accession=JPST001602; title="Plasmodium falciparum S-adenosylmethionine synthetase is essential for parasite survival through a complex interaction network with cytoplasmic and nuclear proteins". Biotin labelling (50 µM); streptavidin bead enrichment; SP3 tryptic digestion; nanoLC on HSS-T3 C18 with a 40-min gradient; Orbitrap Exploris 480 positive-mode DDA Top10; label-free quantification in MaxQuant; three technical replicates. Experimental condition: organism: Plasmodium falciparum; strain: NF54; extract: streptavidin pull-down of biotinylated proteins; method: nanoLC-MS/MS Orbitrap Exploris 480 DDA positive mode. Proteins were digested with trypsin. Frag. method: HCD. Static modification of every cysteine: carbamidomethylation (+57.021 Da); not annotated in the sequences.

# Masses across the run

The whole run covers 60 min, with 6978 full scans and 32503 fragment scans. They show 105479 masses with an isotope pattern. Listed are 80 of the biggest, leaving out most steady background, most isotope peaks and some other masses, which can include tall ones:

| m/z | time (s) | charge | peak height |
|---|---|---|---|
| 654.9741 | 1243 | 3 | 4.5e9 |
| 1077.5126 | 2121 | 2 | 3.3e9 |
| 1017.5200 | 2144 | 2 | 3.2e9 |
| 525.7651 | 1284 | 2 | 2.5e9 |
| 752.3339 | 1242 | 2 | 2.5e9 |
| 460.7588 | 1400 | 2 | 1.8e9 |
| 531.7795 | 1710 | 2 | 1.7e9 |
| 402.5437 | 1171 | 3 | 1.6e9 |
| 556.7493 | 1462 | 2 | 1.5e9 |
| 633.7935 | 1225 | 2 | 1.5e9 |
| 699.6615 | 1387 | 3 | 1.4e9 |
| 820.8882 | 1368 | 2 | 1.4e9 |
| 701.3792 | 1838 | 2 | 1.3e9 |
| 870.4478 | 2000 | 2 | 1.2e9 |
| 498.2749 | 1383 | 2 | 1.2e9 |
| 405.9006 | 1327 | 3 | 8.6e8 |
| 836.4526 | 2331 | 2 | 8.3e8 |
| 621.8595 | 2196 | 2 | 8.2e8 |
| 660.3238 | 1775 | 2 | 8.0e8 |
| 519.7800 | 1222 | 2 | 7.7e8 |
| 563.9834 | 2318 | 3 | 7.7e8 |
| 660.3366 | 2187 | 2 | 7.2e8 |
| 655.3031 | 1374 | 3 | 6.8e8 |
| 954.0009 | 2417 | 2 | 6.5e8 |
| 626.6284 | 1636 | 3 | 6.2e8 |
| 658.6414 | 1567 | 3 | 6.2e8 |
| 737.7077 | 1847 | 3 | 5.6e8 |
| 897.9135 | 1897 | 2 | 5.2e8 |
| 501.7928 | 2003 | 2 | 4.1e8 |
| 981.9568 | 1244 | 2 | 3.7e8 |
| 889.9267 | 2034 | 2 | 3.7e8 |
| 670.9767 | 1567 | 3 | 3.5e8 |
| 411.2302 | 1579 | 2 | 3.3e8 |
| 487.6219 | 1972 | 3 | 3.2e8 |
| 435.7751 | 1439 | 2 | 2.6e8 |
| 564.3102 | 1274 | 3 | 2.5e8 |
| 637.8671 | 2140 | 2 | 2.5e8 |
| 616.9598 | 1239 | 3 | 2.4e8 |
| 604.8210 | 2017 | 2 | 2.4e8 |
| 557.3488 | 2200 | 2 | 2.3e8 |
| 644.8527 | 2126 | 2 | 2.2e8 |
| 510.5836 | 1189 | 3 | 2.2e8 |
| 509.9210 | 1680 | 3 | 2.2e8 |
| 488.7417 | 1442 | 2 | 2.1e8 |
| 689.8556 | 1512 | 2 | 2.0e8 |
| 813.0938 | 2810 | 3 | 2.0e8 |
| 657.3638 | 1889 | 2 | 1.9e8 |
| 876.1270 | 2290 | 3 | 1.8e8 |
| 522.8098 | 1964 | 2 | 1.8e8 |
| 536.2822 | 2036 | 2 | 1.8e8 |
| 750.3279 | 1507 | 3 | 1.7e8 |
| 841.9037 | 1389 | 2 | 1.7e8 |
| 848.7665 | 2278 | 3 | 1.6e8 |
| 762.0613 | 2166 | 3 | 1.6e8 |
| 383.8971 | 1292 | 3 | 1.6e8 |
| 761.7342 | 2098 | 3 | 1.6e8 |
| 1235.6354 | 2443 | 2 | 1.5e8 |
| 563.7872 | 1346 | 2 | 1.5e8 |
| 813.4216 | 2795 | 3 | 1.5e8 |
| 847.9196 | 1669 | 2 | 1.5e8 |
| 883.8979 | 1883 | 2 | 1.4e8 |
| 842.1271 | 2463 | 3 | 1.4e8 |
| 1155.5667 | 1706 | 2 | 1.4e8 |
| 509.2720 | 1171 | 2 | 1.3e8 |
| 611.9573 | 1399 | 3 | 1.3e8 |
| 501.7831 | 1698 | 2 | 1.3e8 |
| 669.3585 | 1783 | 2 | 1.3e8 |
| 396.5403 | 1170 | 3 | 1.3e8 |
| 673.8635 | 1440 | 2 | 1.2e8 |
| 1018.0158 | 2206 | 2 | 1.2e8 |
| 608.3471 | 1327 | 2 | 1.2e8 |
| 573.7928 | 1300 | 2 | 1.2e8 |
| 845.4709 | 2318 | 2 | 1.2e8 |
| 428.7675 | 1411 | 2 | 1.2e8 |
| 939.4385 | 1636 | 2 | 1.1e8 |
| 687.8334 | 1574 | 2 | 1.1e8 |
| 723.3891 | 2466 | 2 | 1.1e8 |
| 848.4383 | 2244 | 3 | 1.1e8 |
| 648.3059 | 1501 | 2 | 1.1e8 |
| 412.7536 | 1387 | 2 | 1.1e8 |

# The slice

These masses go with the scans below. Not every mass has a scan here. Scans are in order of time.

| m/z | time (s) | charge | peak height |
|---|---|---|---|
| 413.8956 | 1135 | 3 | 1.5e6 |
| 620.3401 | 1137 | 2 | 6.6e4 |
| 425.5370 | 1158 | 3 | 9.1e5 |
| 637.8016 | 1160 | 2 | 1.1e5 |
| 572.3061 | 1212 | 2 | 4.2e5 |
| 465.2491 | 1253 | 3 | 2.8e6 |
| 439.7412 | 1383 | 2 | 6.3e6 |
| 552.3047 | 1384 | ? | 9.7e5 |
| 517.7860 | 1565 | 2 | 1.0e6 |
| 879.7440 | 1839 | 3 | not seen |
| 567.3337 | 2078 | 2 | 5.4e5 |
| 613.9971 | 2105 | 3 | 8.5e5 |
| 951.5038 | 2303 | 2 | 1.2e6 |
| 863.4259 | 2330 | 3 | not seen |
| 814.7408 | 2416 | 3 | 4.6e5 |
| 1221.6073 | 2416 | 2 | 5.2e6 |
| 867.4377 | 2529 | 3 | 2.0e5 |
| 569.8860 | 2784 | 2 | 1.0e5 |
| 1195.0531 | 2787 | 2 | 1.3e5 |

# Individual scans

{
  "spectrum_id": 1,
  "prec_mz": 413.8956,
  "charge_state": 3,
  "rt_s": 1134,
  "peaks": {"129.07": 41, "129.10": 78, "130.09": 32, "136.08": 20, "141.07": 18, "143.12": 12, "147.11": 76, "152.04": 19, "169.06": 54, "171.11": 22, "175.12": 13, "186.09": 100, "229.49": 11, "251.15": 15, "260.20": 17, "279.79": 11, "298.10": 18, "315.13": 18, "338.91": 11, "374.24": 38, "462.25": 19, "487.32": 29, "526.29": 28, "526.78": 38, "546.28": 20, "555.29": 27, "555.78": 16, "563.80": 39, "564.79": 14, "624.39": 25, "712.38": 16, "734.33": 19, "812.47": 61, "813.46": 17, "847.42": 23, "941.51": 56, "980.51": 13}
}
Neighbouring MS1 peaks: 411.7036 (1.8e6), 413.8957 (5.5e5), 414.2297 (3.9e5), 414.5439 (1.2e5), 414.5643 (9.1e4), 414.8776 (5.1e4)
Matched peaks:
ion	m/z
y1 +K	147.11
y2 +I	260.20
y3 +N	374.24
y4 +I	487.32
y5 +H	624.39
y7 +ST	812.47
y8 +E	941.51
y10^2 +GQ	563.80
b2 +IG	171.11
y1-H2O	129.10
y1-NH3	130.09
y8-H2O^2	462.25
y9-NH3^2	526.78
y10-NH3^2	555.29
a2	143.12
int GQ	186.09
int HI	251.15
int GQE	315.13
Peptide call: IGQESTHINIK
Estimated probability: 99%

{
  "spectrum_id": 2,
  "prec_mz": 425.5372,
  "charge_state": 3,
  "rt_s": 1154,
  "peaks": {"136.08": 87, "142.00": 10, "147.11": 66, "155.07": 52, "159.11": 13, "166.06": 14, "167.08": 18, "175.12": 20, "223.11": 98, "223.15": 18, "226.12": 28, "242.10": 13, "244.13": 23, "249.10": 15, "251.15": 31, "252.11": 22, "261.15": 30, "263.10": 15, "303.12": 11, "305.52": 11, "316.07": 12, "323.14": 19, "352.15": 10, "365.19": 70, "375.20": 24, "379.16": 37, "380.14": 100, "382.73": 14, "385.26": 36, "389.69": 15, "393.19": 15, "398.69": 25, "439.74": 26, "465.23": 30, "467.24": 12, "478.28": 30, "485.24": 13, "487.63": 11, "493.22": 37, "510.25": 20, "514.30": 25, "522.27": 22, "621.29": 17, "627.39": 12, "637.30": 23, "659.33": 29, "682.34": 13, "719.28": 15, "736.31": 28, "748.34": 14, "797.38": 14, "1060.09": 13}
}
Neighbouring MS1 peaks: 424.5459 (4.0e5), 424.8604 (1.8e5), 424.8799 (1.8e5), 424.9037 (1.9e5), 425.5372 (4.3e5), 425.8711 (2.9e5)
Matched peaks:
ion	m/z
y1 +K	147.11
y2 +N	261.15
y3 +N	375.20
y4 +F	522.27
y5 +D	637.30
b4	510.25
y2-NH3	244.13
b2-H2O	242.10
b3-H2O	379.16
b3-NH3	380.14
b4-NH3	493.22
b5-NH3	621.29
b6-NH3	736.31
Peptide call: QMHIQDFNNK
Estimated probability: 99%

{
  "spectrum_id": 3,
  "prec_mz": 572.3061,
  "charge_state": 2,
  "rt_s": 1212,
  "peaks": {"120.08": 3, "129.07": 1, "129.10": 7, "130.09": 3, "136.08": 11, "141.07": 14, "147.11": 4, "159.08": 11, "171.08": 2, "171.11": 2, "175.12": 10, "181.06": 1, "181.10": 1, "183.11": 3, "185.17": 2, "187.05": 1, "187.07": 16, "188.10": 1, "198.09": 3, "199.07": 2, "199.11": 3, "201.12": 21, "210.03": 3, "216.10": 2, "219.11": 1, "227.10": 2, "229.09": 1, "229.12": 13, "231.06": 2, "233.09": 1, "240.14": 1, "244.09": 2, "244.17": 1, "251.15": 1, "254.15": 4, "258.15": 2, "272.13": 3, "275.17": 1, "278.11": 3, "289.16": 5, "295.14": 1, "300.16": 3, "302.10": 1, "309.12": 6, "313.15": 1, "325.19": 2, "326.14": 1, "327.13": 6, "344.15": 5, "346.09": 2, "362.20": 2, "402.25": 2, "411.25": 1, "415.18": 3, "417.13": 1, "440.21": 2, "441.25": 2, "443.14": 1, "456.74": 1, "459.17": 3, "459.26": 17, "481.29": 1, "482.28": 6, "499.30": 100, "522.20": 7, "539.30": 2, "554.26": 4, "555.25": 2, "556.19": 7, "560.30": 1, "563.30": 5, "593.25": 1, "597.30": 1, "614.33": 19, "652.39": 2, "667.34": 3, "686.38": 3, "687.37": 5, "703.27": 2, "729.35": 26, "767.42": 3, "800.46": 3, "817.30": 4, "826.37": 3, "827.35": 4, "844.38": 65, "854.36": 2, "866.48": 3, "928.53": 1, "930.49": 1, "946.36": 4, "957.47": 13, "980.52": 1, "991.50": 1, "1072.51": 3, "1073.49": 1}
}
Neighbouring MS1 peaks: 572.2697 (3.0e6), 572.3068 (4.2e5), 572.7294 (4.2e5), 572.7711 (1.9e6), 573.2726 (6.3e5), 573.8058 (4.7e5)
Matched peaks:
ion	m/z
y1 +K	147.11
y2 +Q	275.17
y3 +S	362.20
y4 +P	459.26
y6 +DI	687.37
y7 +L	800.46
b2 +QS	216.10
y1-H2O	129.10
y1-NH3	130.09
y2-NH3	258.15
y4-H2O	441.25
b2-H2O	198.09
b2-NH3	199.07
b3-H2O	326.14
b3-NH3	327.13
b4-NH3	440.21
b5-H2O	554.26
b5-NH3	555.25
b6-H2O	667.34
a2	188.10
prec-H2O^2	563.30
Peptide call: QSQLDIPSQK
Estimated probability: 90%
Probable co-eluting peptide: ADIDDDPINR (2+, m/z 572.27): y1 175.12, b2 187.07, y2 289.16, b3 300.16, y3 402.25, b4 415.18, y4 499.30, y5 614.33, y6 729.35, y7 844.38, y8 957.47

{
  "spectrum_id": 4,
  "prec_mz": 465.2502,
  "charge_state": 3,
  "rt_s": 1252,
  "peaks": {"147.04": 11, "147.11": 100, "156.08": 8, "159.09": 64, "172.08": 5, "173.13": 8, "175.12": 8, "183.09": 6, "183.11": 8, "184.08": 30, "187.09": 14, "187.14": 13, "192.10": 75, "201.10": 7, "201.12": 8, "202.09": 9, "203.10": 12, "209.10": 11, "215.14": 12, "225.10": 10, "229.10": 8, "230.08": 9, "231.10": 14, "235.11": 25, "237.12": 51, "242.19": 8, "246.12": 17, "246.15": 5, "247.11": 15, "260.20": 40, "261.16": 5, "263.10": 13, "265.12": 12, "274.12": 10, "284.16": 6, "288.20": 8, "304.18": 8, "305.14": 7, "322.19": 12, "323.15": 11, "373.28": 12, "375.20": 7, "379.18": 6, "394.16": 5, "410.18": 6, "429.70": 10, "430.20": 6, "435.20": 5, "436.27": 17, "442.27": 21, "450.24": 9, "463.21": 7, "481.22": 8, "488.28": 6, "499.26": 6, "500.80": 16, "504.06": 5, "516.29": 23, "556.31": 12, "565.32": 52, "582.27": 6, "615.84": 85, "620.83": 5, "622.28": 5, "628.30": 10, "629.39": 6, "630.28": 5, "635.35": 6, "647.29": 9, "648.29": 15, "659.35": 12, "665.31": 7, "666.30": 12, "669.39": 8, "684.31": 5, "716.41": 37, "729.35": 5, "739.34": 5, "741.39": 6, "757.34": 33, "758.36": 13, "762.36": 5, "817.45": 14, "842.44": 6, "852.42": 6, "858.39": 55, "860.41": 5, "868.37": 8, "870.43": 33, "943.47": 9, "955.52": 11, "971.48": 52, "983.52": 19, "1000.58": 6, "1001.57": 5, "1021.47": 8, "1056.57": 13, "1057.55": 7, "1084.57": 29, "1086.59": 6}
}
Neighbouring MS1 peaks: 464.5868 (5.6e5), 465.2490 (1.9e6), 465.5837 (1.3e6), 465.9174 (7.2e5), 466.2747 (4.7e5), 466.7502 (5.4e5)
Matched peaks:
ion	m/z
y1 +K	147.11
y2 +I	260.20
y3 +I	373.28
y3^2	187.14
y7^2	436.27
y8 +E	1000.58
y8^2	500.80
y9^2 +E	565.32
y10^2 +T	615.84
b2 +YT	265.12
b3 +E	394.16
b8	1021.47
y2-H2O	242.19
y9-H2O^2	556.31
b2-H2O	247.11
a2	237.12
Peptide call: YTEENRVEIIK
Estimated probability: 99%

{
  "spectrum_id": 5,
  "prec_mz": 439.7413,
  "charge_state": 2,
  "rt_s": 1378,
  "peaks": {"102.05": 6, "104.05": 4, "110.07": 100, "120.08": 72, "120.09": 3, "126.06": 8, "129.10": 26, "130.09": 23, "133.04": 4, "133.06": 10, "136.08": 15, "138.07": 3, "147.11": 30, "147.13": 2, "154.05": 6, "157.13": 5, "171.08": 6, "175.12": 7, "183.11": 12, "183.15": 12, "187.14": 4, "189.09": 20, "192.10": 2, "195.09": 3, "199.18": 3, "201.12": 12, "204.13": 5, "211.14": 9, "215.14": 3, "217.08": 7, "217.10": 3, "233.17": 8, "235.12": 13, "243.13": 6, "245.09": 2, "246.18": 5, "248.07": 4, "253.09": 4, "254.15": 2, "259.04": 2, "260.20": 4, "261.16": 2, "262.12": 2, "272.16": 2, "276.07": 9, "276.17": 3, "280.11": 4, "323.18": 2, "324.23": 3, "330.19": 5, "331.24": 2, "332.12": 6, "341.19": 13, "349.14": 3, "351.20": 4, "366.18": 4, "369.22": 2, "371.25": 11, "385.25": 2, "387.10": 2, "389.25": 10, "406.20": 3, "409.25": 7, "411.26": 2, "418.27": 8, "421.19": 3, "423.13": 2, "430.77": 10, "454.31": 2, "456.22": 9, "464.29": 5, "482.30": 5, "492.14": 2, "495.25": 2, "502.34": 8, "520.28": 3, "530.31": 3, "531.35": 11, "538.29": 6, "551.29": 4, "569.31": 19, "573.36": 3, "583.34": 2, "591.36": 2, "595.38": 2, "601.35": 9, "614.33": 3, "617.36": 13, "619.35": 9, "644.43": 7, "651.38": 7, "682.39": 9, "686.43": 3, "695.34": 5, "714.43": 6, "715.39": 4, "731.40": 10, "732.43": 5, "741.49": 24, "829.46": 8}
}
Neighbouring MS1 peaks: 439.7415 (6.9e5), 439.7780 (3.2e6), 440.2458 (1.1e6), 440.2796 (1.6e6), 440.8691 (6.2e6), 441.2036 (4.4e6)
Matched peaks:
ion	m/z
y1 +R	175.12
y2 +T	276.17
y3 +I	389.25
y4 +I	502.34
y5 +D	617.36
y6 +N	731.40
b2 +FN	262.12
b2-NH3	245.09
immonium F	120.08
Peptide call: FNDIITR
Estimated probability: 99%
Probable co-eluting peptide: HPIISALK (2+, m/z 439.78): y1 147.11, b2 235.12, y2 260.20, y3 331.24, y4 418.27, y5 531.35, b6 619.35, y6 644.43, y7 741.49

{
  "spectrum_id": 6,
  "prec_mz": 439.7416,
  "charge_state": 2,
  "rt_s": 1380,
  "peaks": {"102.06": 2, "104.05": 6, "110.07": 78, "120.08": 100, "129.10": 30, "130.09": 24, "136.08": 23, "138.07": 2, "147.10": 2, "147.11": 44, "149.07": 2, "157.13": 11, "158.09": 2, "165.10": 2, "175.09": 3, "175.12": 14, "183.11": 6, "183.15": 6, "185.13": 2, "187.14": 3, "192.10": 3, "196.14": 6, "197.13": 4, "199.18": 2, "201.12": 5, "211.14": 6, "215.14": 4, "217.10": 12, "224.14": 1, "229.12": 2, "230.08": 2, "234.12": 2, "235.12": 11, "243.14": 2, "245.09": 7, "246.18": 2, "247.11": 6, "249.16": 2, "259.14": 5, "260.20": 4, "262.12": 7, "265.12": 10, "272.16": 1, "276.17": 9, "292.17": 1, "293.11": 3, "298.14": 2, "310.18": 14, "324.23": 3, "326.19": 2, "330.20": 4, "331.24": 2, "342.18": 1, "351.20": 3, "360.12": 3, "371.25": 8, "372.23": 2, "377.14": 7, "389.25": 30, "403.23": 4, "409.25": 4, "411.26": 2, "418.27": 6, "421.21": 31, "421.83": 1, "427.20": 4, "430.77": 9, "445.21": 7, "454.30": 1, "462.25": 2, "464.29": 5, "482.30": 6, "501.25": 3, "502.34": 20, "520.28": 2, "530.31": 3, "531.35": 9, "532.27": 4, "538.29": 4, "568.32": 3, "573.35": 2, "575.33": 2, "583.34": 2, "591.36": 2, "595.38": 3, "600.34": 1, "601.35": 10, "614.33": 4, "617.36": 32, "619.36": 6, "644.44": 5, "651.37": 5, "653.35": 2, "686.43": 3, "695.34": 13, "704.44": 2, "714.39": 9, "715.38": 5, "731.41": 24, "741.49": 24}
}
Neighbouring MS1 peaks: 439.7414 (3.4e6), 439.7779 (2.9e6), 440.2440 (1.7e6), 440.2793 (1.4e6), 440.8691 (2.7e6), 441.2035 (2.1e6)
Same precursor as scan 5 and at about the same time. Recurring here: scan 5's b2, y1, y2, y3, y4, y5 and y6.
Matched peaks:
ion	m/z
y1 +R	175.12
y2 +T	276.17
y3 +I	389.25
y4 +I	502.34
y5 +D	617.36
y6 +N	731.41
b2 +FN	262.12
b3 +D	377.14
y1-NH3	158.09
y2-NH3	259.14
y3-NH3	372.23
y5-NH3	600.34
b2-NH3	245.09
b3-NH3	360.12
a2	234.12
immonium F	120.08
Peptide call: FNDIITR
Estimated probability: 99%
Probable co-eluting peptide: HPIISALK (2+, m/z 439.78): y1 147.11, b2 235.12, y2 260.20, y3 331.24, y4 418.27, y5 531.35, b6 619.36, y6 644.44, y7 741.49

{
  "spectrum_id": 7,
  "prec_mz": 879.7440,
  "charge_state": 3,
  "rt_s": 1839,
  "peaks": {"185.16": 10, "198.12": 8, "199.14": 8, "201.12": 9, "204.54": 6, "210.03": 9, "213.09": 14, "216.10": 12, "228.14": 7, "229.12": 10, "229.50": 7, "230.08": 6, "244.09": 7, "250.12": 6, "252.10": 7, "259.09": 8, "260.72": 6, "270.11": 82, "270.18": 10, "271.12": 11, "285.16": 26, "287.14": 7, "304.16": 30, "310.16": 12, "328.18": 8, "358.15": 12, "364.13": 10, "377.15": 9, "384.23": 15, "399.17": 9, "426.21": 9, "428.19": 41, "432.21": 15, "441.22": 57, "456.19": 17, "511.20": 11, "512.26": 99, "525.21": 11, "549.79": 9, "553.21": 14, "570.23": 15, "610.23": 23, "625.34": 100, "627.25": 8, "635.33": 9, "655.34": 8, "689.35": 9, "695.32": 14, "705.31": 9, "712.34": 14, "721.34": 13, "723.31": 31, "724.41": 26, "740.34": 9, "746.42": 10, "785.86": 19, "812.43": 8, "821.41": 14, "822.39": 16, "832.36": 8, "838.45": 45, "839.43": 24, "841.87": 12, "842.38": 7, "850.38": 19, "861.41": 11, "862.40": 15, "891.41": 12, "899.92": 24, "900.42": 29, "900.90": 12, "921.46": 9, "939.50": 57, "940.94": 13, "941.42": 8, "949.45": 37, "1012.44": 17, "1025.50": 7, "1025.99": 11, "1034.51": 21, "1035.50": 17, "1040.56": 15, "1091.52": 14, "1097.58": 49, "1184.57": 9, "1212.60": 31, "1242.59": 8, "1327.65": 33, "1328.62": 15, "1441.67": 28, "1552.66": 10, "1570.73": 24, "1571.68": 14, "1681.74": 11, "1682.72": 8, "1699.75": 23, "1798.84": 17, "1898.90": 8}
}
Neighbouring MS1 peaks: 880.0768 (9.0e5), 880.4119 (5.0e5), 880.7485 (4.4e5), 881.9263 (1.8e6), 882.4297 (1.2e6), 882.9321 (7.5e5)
Matched peaks:
ion	m/z
y2 +ER	304.16
y3 +H	441.22
y4 +A	512.26
y5 +L	625.34
y6 +V	724.41
y7 +N	838.45
y8 +T	939.50
y9 +T	1040.56
y10 +G	1097.58
y11 +D	1212.60
y12 +D	1327.65
y13 +N	1441.67
y13^2	721.34
y14 +E	1570.73
y14^2	785.86
y15 +E	1699.75
y15^2	850.38
y16 +V	1798.84
y16^2	899.92
y17^2 +V	949.45
y19^2 +GI	1034.51
y20^2 +N	1091.52
y21^2 +W	1184.57
b3 +GPD	270.11
b4 +W	456.19
b5 +N	570.23
b6 +G	627.25
b7 +I	740.34
y2-NH3	287.14
y13-H2O^2	712.34
y15-H2O	1681.74
y15-NH3	1682.72
y15-NH3^2	841.87
y16-NH3^2	891.41
y17-NH3^2	940.94
y19-H2O^2	1025.50
y19-NH3^2	1025.99
b3-H2O	252.10
b5-NH3	553.21
b6-NH3	610.23
b7-NH3	723.31
b8-H2O	821.41
b8-NH3	822.39
b9-NH3	921.46
a4	428.19
int VV	199.14
int VE-CO	201.12
int PD	213.09
int TN	216.10
int VE	229.12
int ND	230.08
int EN	244.09
int EE	259.09
int GIV	270.18
int NGI	285.16
int WNG	358.15
int NGIV	384.23
int PDW	399.17
y16^2 isotope	900.42
Peptide call: GPDWNGIVVEENDDGTTNVLAHER
Estimated probability: 99%

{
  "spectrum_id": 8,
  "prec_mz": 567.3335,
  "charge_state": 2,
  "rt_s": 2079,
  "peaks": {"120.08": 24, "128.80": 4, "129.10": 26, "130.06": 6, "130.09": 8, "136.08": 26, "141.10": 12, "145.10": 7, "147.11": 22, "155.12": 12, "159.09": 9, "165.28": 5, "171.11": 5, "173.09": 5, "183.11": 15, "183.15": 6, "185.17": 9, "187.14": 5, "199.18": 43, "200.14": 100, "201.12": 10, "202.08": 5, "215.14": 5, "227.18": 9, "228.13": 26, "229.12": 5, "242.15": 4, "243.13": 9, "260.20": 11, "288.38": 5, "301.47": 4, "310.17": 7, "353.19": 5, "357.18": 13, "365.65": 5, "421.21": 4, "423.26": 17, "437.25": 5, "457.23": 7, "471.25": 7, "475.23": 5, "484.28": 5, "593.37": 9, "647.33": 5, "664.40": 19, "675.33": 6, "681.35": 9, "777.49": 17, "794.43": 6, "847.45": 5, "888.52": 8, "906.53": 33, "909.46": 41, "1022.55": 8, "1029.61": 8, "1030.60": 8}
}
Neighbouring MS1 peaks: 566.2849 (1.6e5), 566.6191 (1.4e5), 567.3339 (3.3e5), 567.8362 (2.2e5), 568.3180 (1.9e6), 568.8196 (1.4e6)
Matched peaks:
ion	m/z
y1 +K	147.11
y2 +L	260.20
y3 +Y	423.26
y5 +GI	593.37
y6 +A	664.40
y7 +L	777.49
y8 +E	906.53
b2 +NI	228.13
b3 +E	357.18
y1-H2O	129.10
y1-NH3	130.09
y8-H2O	888.52
a2	200.14
int GI	171.11
int IE-CO	215.14
int LAG	242.15
int IE	243.13
immonium Y	136.08
Peptide call: NIELAGIYLK
Estimated probability: 99%

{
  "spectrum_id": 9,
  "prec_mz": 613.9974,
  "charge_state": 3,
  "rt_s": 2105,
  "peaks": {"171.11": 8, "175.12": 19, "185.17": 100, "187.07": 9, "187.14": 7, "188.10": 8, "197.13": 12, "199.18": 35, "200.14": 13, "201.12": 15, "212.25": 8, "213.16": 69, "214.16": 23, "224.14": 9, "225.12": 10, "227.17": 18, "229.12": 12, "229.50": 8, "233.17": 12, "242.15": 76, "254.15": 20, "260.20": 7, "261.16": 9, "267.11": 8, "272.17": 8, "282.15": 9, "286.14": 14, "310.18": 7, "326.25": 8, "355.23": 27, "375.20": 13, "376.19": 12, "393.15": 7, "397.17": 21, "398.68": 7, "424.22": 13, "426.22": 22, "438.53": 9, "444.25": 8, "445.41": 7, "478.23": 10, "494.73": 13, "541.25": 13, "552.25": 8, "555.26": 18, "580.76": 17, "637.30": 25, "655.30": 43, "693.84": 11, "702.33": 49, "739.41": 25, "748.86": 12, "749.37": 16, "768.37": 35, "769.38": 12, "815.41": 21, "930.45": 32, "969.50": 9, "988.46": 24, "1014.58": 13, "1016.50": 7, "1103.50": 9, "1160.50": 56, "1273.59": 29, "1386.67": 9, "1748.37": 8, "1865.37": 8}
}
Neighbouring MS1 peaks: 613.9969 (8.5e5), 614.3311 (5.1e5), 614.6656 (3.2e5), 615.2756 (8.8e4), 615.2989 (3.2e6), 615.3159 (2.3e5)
Matched peaks:
ion	m/z
y1 +R	175.12
y3 +NH	426.22
y4 +D	541.25
y5 +N	655.30
y6 +I	768.37
y8 +GY	988.46
y8^2	494.73
y9 +D	1103.50
y9^2	552.25
y10 +G	1160.50
y10^2	580.76
y11 +L	1273.59
y11^2	637.30
y12 +I	1386.67
y12^2	693.84
b2 +VL	213.16
b3 +L	326.25
y13-H2O^2	748.86
y13-NH3^2	749.37
a2	185.17
int LG	171.11
int LL-CO	199.18
int LQ-CO	214.16
int LL	227.17
int LQ	242.15
int LGD	286.14
int LLQ	355.23
Peptide call: VLLQILGDGYINDNHR
Estimated probability: 99%

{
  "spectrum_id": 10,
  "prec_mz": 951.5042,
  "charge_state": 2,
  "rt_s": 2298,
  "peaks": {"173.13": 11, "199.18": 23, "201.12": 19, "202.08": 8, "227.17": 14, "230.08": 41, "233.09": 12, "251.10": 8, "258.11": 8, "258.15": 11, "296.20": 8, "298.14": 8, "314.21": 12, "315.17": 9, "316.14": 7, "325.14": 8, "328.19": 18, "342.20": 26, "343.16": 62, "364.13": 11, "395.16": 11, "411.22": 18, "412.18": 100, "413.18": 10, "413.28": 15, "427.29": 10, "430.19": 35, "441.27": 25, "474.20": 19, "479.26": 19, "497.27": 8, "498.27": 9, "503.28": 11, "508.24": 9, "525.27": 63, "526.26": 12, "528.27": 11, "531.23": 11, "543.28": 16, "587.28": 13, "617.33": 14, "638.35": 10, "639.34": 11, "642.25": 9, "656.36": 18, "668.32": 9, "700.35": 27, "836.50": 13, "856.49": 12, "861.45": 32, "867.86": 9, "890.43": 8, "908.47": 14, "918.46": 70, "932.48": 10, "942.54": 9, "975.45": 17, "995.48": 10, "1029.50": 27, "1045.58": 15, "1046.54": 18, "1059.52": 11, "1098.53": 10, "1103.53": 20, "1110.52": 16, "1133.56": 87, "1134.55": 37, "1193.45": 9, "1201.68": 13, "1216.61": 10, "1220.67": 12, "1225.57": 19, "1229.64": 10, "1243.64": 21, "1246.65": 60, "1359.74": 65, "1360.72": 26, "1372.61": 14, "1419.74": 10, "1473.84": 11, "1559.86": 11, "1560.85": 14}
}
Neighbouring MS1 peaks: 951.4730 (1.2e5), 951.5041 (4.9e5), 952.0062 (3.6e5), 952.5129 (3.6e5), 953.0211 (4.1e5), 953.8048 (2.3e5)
Matched peaks:
ion	m/z
y4	503.28
y5 +N	617.33
y7 +PF	861.45
y8 +G	918.46
y9 +Q	1046.54
y10 +S	1133.56
y11 +I	1246.65
y12 +I	1359.74
y14 +SI	1559.86
b2 +ND	230.08
b3 +L	343.16
b4 +S	430.19
b5 +I	543.28
b6 +I	656.36
b8 +IS	856.49
y2-NH3	258.15
y9-NH3	1029.50
b3-H2O	325.14
b4-H2O	412.18
b5-H2O	525.27
b6-H2O	638.35
b6-NH3	639.34
a2	202.08
a3	315.17
int LS-CO	173.13
int II-CO	199.18
int LS	201.12
int II	227.17
int LSI-H2O	296.20
int LSI	314.21
int PFND	474.20
y14 isotope	1560.85
Peptide call: NDLSIIISQGPFNDIQK
Estimated probability: 99%

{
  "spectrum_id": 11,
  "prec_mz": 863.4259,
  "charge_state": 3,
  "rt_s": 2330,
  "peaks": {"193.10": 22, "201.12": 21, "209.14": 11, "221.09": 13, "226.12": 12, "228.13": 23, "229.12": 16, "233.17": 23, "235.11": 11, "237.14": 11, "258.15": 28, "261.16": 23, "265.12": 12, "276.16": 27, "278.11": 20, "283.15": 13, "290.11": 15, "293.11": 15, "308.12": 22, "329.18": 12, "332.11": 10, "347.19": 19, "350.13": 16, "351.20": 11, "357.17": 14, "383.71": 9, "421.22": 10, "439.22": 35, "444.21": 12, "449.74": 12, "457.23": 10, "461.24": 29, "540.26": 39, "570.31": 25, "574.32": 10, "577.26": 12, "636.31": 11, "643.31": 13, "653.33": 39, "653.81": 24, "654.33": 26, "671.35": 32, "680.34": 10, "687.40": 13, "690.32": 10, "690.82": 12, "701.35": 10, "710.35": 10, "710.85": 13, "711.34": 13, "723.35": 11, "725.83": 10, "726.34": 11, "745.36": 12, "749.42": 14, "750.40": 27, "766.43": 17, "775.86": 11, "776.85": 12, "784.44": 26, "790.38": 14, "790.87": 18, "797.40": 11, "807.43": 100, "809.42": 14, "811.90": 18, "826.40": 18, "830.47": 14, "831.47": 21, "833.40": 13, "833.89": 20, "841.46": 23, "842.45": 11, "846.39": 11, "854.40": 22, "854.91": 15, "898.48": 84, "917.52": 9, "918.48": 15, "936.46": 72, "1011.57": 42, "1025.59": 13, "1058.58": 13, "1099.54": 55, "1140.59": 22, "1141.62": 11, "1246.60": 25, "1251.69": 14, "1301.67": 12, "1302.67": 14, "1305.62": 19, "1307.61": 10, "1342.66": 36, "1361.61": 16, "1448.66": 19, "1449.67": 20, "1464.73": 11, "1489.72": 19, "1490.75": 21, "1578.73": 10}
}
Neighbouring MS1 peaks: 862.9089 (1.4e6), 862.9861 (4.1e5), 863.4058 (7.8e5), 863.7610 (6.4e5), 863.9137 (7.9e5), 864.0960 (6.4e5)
Matched peaks:
ion	m/z
y2 +EK	276.16
y3 +Y	439.22
y4 +T	540.26
y6 +PL	750.40
y7 +G	807.43
y8 +E	936.46
y9 +Y	1099.54
y10 +F	1246.60
y11 +D	1361.61
y12 +S	1448.66
b2 +HV	237.14
b4 +GY	457.23
b5 +L	570.31
b6 +T	671.35
b7 +I	784.44
b8 +G	841.46
b8^2	421.22
b9 +G	898.48
b9^2	449.74
b10 +I	1011.57
b11 +E	1140.59
b13 +SD	1342.66
b14 +F	1489.72
b14^2	745.36
y2-H2O	258.15
y5-NH3	636.31
b6-H2O	653.33
b7-H2O	766.43
b7-H2O^2	383.71
a2	209.14
int GY-CO	193.10
int GY	221.09
int IGG	228.13
int TY	265.12
int YE	293.11
int TIGG	329.18
int ESD	332.11
int GGIE	357.17
y12 isotope	1449.67
Peptide call: HVGYLTIGGIESDFYEGPLTYEK
Estimated probability: 99%

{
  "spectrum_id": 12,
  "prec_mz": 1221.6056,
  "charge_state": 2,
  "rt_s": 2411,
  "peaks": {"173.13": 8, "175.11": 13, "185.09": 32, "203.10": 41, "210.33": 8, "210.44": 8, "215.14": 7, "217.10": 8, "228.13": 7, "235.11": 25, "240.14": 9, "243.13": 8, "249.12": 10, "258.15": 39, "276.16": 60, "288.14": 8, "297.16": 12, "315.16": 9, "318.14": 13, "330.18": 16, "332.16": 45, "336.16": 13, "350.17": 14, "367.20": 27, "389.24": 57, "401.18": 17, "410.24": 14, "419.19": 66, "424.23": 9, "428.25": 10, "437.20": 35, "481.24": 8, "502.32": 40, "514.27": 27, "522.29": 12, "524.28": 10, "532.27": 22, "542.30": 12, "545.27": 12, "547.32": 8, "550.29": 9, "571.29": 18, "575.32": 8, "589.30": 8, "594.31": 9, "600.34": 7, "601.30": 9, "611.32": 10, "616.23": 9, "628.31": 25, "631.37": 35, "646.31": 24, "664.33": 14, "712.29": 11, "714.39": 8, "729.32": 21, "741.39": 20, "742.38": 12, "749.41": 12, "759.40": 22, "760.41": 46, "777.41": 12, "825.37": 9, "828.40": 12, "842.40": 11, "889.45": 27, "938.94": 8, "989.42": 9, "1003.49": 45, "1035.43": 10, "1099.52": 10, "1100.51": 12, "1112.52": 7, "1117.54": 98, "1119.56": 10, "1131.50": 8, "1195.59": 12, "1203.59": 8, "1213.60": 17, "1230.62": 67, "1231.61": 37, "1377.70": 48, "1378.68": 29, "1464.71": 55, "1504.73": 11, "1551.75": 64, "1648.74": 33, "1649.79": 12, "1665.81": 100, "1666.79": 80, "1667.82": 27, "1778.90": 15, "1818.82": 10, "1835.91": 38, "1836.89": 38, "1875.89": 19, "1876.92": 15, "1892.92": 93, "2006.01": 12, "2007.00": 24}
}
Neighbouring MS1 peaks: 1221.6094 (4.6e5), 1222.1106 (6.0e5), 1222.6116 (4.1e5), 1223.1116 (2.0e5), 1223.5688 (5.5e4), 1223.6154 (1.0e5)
Matched peaks:
ion	m/z
y2 +EK	276.16
y3 +I	389.24
y4 +L	502.32
y5 +E	631.37
y6 +E	760.41
y7 +E	889.45
y8 +N	1003.49
y9 +N	1117.54
y10 +I	1230.62
y11 +F	1377.70
y12 +S	1464.71
y13 +S	1551.75
y14 +N	1665.81
y15 +L	1778.90
y16 +G	1835.91
y17 +G	1892.92
y18 +L	2006.01
b2 +TT	203.10
b3 +F	350.17
b4 +S	437.20
b5 +L	550.29
b7 +GG	664.33
b8 +L	777.41
y2-H2O	258.15
y9-H2O	1099.52
y9-NH3	1100.51
y10-NH3	1213.60
y17-NH3	1875.89
b2-H2O	185.09
b3-H2O	332.16
b4-H2O	419.19
b5-H2O	532.27
b6-H2O	589.30
b7-H2O	646.31
b8-H2O	759.40
a2	175.11
a5	522.29
int EL-CO	215.14
int FS-H2O	217.10
int LN	228.13
int FS	235.11
int EL	243.13
int TF	249.12
int TFS-H2O	318.14
int TFS	336.16
y18 isotope	2007.00
Peptide call: TTFSLGGLNSSFINNEEELIEK
Estimated probability: 99%

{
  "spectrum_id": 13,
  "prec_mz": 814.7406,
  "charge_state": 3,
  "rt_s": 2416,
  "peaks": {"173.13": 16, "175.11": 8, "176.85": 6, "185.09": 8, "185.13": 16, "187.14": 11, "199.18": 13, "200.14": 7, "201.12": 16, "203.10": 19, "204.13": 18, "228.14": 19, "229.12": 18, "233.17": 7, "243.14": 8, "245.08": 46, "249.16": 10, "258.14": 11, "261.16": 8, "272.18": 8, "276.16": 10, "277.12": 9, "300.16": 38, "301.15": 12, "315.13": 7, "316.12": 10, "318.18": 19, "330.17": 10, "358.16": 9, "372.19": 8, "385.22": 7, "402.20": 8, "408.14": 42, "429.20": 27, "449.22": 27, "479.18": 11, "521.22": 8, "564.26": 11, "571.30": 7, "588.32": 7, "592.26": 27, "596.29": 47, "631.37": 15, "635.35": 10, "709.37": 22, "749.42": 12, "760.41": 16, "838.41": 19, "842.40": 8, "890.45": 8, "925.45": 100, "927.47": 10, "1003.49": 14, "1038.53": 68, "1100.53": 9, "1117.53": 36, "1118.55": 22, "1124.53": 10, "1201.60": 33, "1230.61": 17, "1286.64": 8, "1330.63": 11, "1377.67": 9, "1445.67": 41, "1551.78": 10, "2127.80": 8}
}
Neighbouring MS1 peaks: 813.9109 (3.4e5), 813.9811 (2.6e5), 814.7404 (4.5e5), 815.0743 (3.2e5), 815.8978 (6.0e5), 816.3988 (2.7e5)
The same neutral mass as scan 12, at another charge and at about the same time. The peaks in common include scan 12's b2, y2, y5, y6, y8, y9 and y10.
Matched peaks:
ion	m/z
y2 +EK	276.16
y5 +ELI	631.37
y6 +E	760.41
y8 +NE	1003.49
y9 +N	1117.53
y10 +I	1230.61
y11 +F	1377.67
y13 +SS	1551.78
b2 +TT	203.10
y2-H2O	258.14
y6-NH3^2	372.19
y9-NH3	1100.53
y19-NH3^2	1038.53
b2-H2O	185.09
a2	175.11
int LGG	228.14
int LNSS	402.20
Peptide call: TTFSLGGLNSSFINNEEELIEK
Estimated probability: 90%
Probable co-eluting peptide: AIDEYISEIFMNGK (2+, m/z 815.40): b2 185.13, y2 204.13, b3 300.16, y3 318.18, b4 429.20, y4 449.22, b5 592.26, y5 596.29, y6 709.37, y8 925.45, y10 1201.60, y12 1445.67

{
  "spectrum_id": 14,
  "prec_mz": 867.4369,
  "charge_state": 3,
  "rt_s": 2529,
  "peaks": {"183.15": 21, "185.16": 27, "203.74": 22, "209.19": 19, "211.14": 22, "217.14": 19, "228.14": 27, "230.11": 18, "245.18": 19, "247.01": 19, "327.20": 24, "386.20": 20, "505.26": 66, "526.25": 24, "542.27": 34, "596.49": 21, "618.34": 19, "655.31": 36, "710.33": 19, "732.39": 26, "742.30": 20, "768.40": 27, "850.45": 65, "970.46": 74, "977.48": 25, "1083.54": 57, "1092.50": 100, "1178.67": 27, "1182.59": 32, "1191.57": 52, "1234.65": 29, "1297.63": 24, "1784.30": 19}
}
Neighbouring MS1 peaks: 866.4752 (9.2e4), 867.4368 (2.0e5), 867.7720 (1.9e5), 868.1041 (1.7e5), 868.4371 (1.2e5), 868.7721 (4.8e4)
Matched peaks:
ion	m/z
y4	505.26
y5 +I	618.34
y6 +N	732.39
y8 +NM	977.48
y9 +D	1092.50
y10 +V	1191.57
b6	655.31
b7 +I	768.40
b9 +SD	970.46
b10 +L	1083.54
b10^2	542.27
b11 +V	1182.59
y3-H2O	386.20
int NL	228.14
int LVN	327.20
Peptide call: KNPDAEISDLVNLVDNMNITQEK
Estimated probability: 99%

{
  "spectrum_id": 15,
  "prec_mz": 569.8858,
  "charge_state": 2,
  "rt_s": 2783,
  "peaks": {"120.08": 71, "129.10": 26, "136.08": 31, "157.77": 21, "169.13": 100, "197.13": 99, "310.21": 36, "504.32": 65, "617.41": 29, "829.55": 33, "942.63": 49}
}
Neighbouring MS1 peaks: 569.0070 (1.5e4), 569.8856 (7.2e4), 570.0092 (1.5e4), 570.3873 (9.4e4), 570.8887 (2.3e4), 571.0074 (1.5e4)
Matched peaks:
ion	m/z
y4	504.32
y5 +L	617.41
y7 +IV	829.55
y8 +I	942.63
b2 +PV	197.13
b3 +I	310.21
y1-H2O	129.10
a2	169.13
immonium F	120.08
Peptide call: PVIIVLPLFK
Estimated probability: 85%

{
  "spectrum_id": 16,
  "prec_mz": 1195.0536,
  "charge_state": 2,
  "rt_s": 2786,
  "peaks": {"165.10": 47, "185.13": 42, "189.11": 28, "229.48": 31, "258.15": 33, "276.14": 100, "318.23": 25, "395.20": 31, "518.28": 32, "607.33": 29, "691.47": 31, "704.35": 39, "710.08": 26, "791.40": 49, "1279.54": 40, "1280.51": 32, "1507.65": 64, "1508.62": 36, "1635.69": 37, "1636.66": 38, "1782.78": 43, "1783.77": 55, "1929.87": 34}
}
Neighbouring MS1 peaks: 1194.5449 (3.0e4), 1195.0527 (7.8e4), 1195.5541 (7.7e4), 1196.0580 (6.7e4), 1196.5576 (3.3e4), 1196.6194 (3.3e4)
Matched peaks:
ion	m/z
y4	518.28
y5 +W	704.35
y6 +S	791.40
y10	1279.54
y12 +DL	1507.65
y13 +Q	1635.69
y14 +F	1782.78
y15 +F	1929.87
b2 +AL	185.13
b5 +FQF	607.33
y2-H2O	258.15
int FQ	276.14
Peptide call: ALFQFFQDLDDEESWIEEK
Estimated probability: 99%

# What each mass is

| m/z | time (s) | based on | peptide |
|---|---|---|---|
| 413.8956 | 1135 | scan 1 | IGQESTHINIK |
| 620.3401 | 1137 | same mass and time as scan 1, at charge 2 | IGQESTHINIK |
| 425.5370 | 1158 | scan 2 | QMHIQDFNNK |
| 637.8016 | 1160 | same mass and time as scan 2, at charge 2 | QMHIQDFNNK |
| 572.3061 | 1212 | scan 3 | QSQLDIPSQK |
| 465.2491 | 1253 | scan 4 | YTEENRVEIIK |
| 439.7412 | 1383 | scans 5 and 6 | FNDIITR |
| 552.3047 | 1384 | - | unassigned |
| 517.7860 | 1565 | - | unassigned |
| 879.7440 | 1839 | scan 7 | GPDWNGIVVEENDDGTTNVLAHER |
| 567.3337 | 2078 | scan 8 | NIELAGIYLK |
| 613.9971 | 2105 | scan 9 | VLLQILGDGYINDNHR |
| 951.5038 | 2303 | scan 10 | NDLSIIISQGPFNDIQK |
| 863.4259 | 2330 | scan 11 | HVGYLTIGGIESDFYEGPLTYEK |
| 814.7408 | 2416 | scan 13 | TTFSLGGLNSSFINNEEELIEK |
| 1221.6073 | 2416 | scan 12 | TTFSLGGLNSSFINNEEELIEK |
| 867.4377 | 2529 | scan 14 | KNPDAEISDLVNLVDNMNITQEK |
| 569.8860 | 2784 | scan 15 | PVIIVLPLFK |
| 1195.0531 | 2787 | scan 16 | ALFQFFQDLDDEESWIEEK |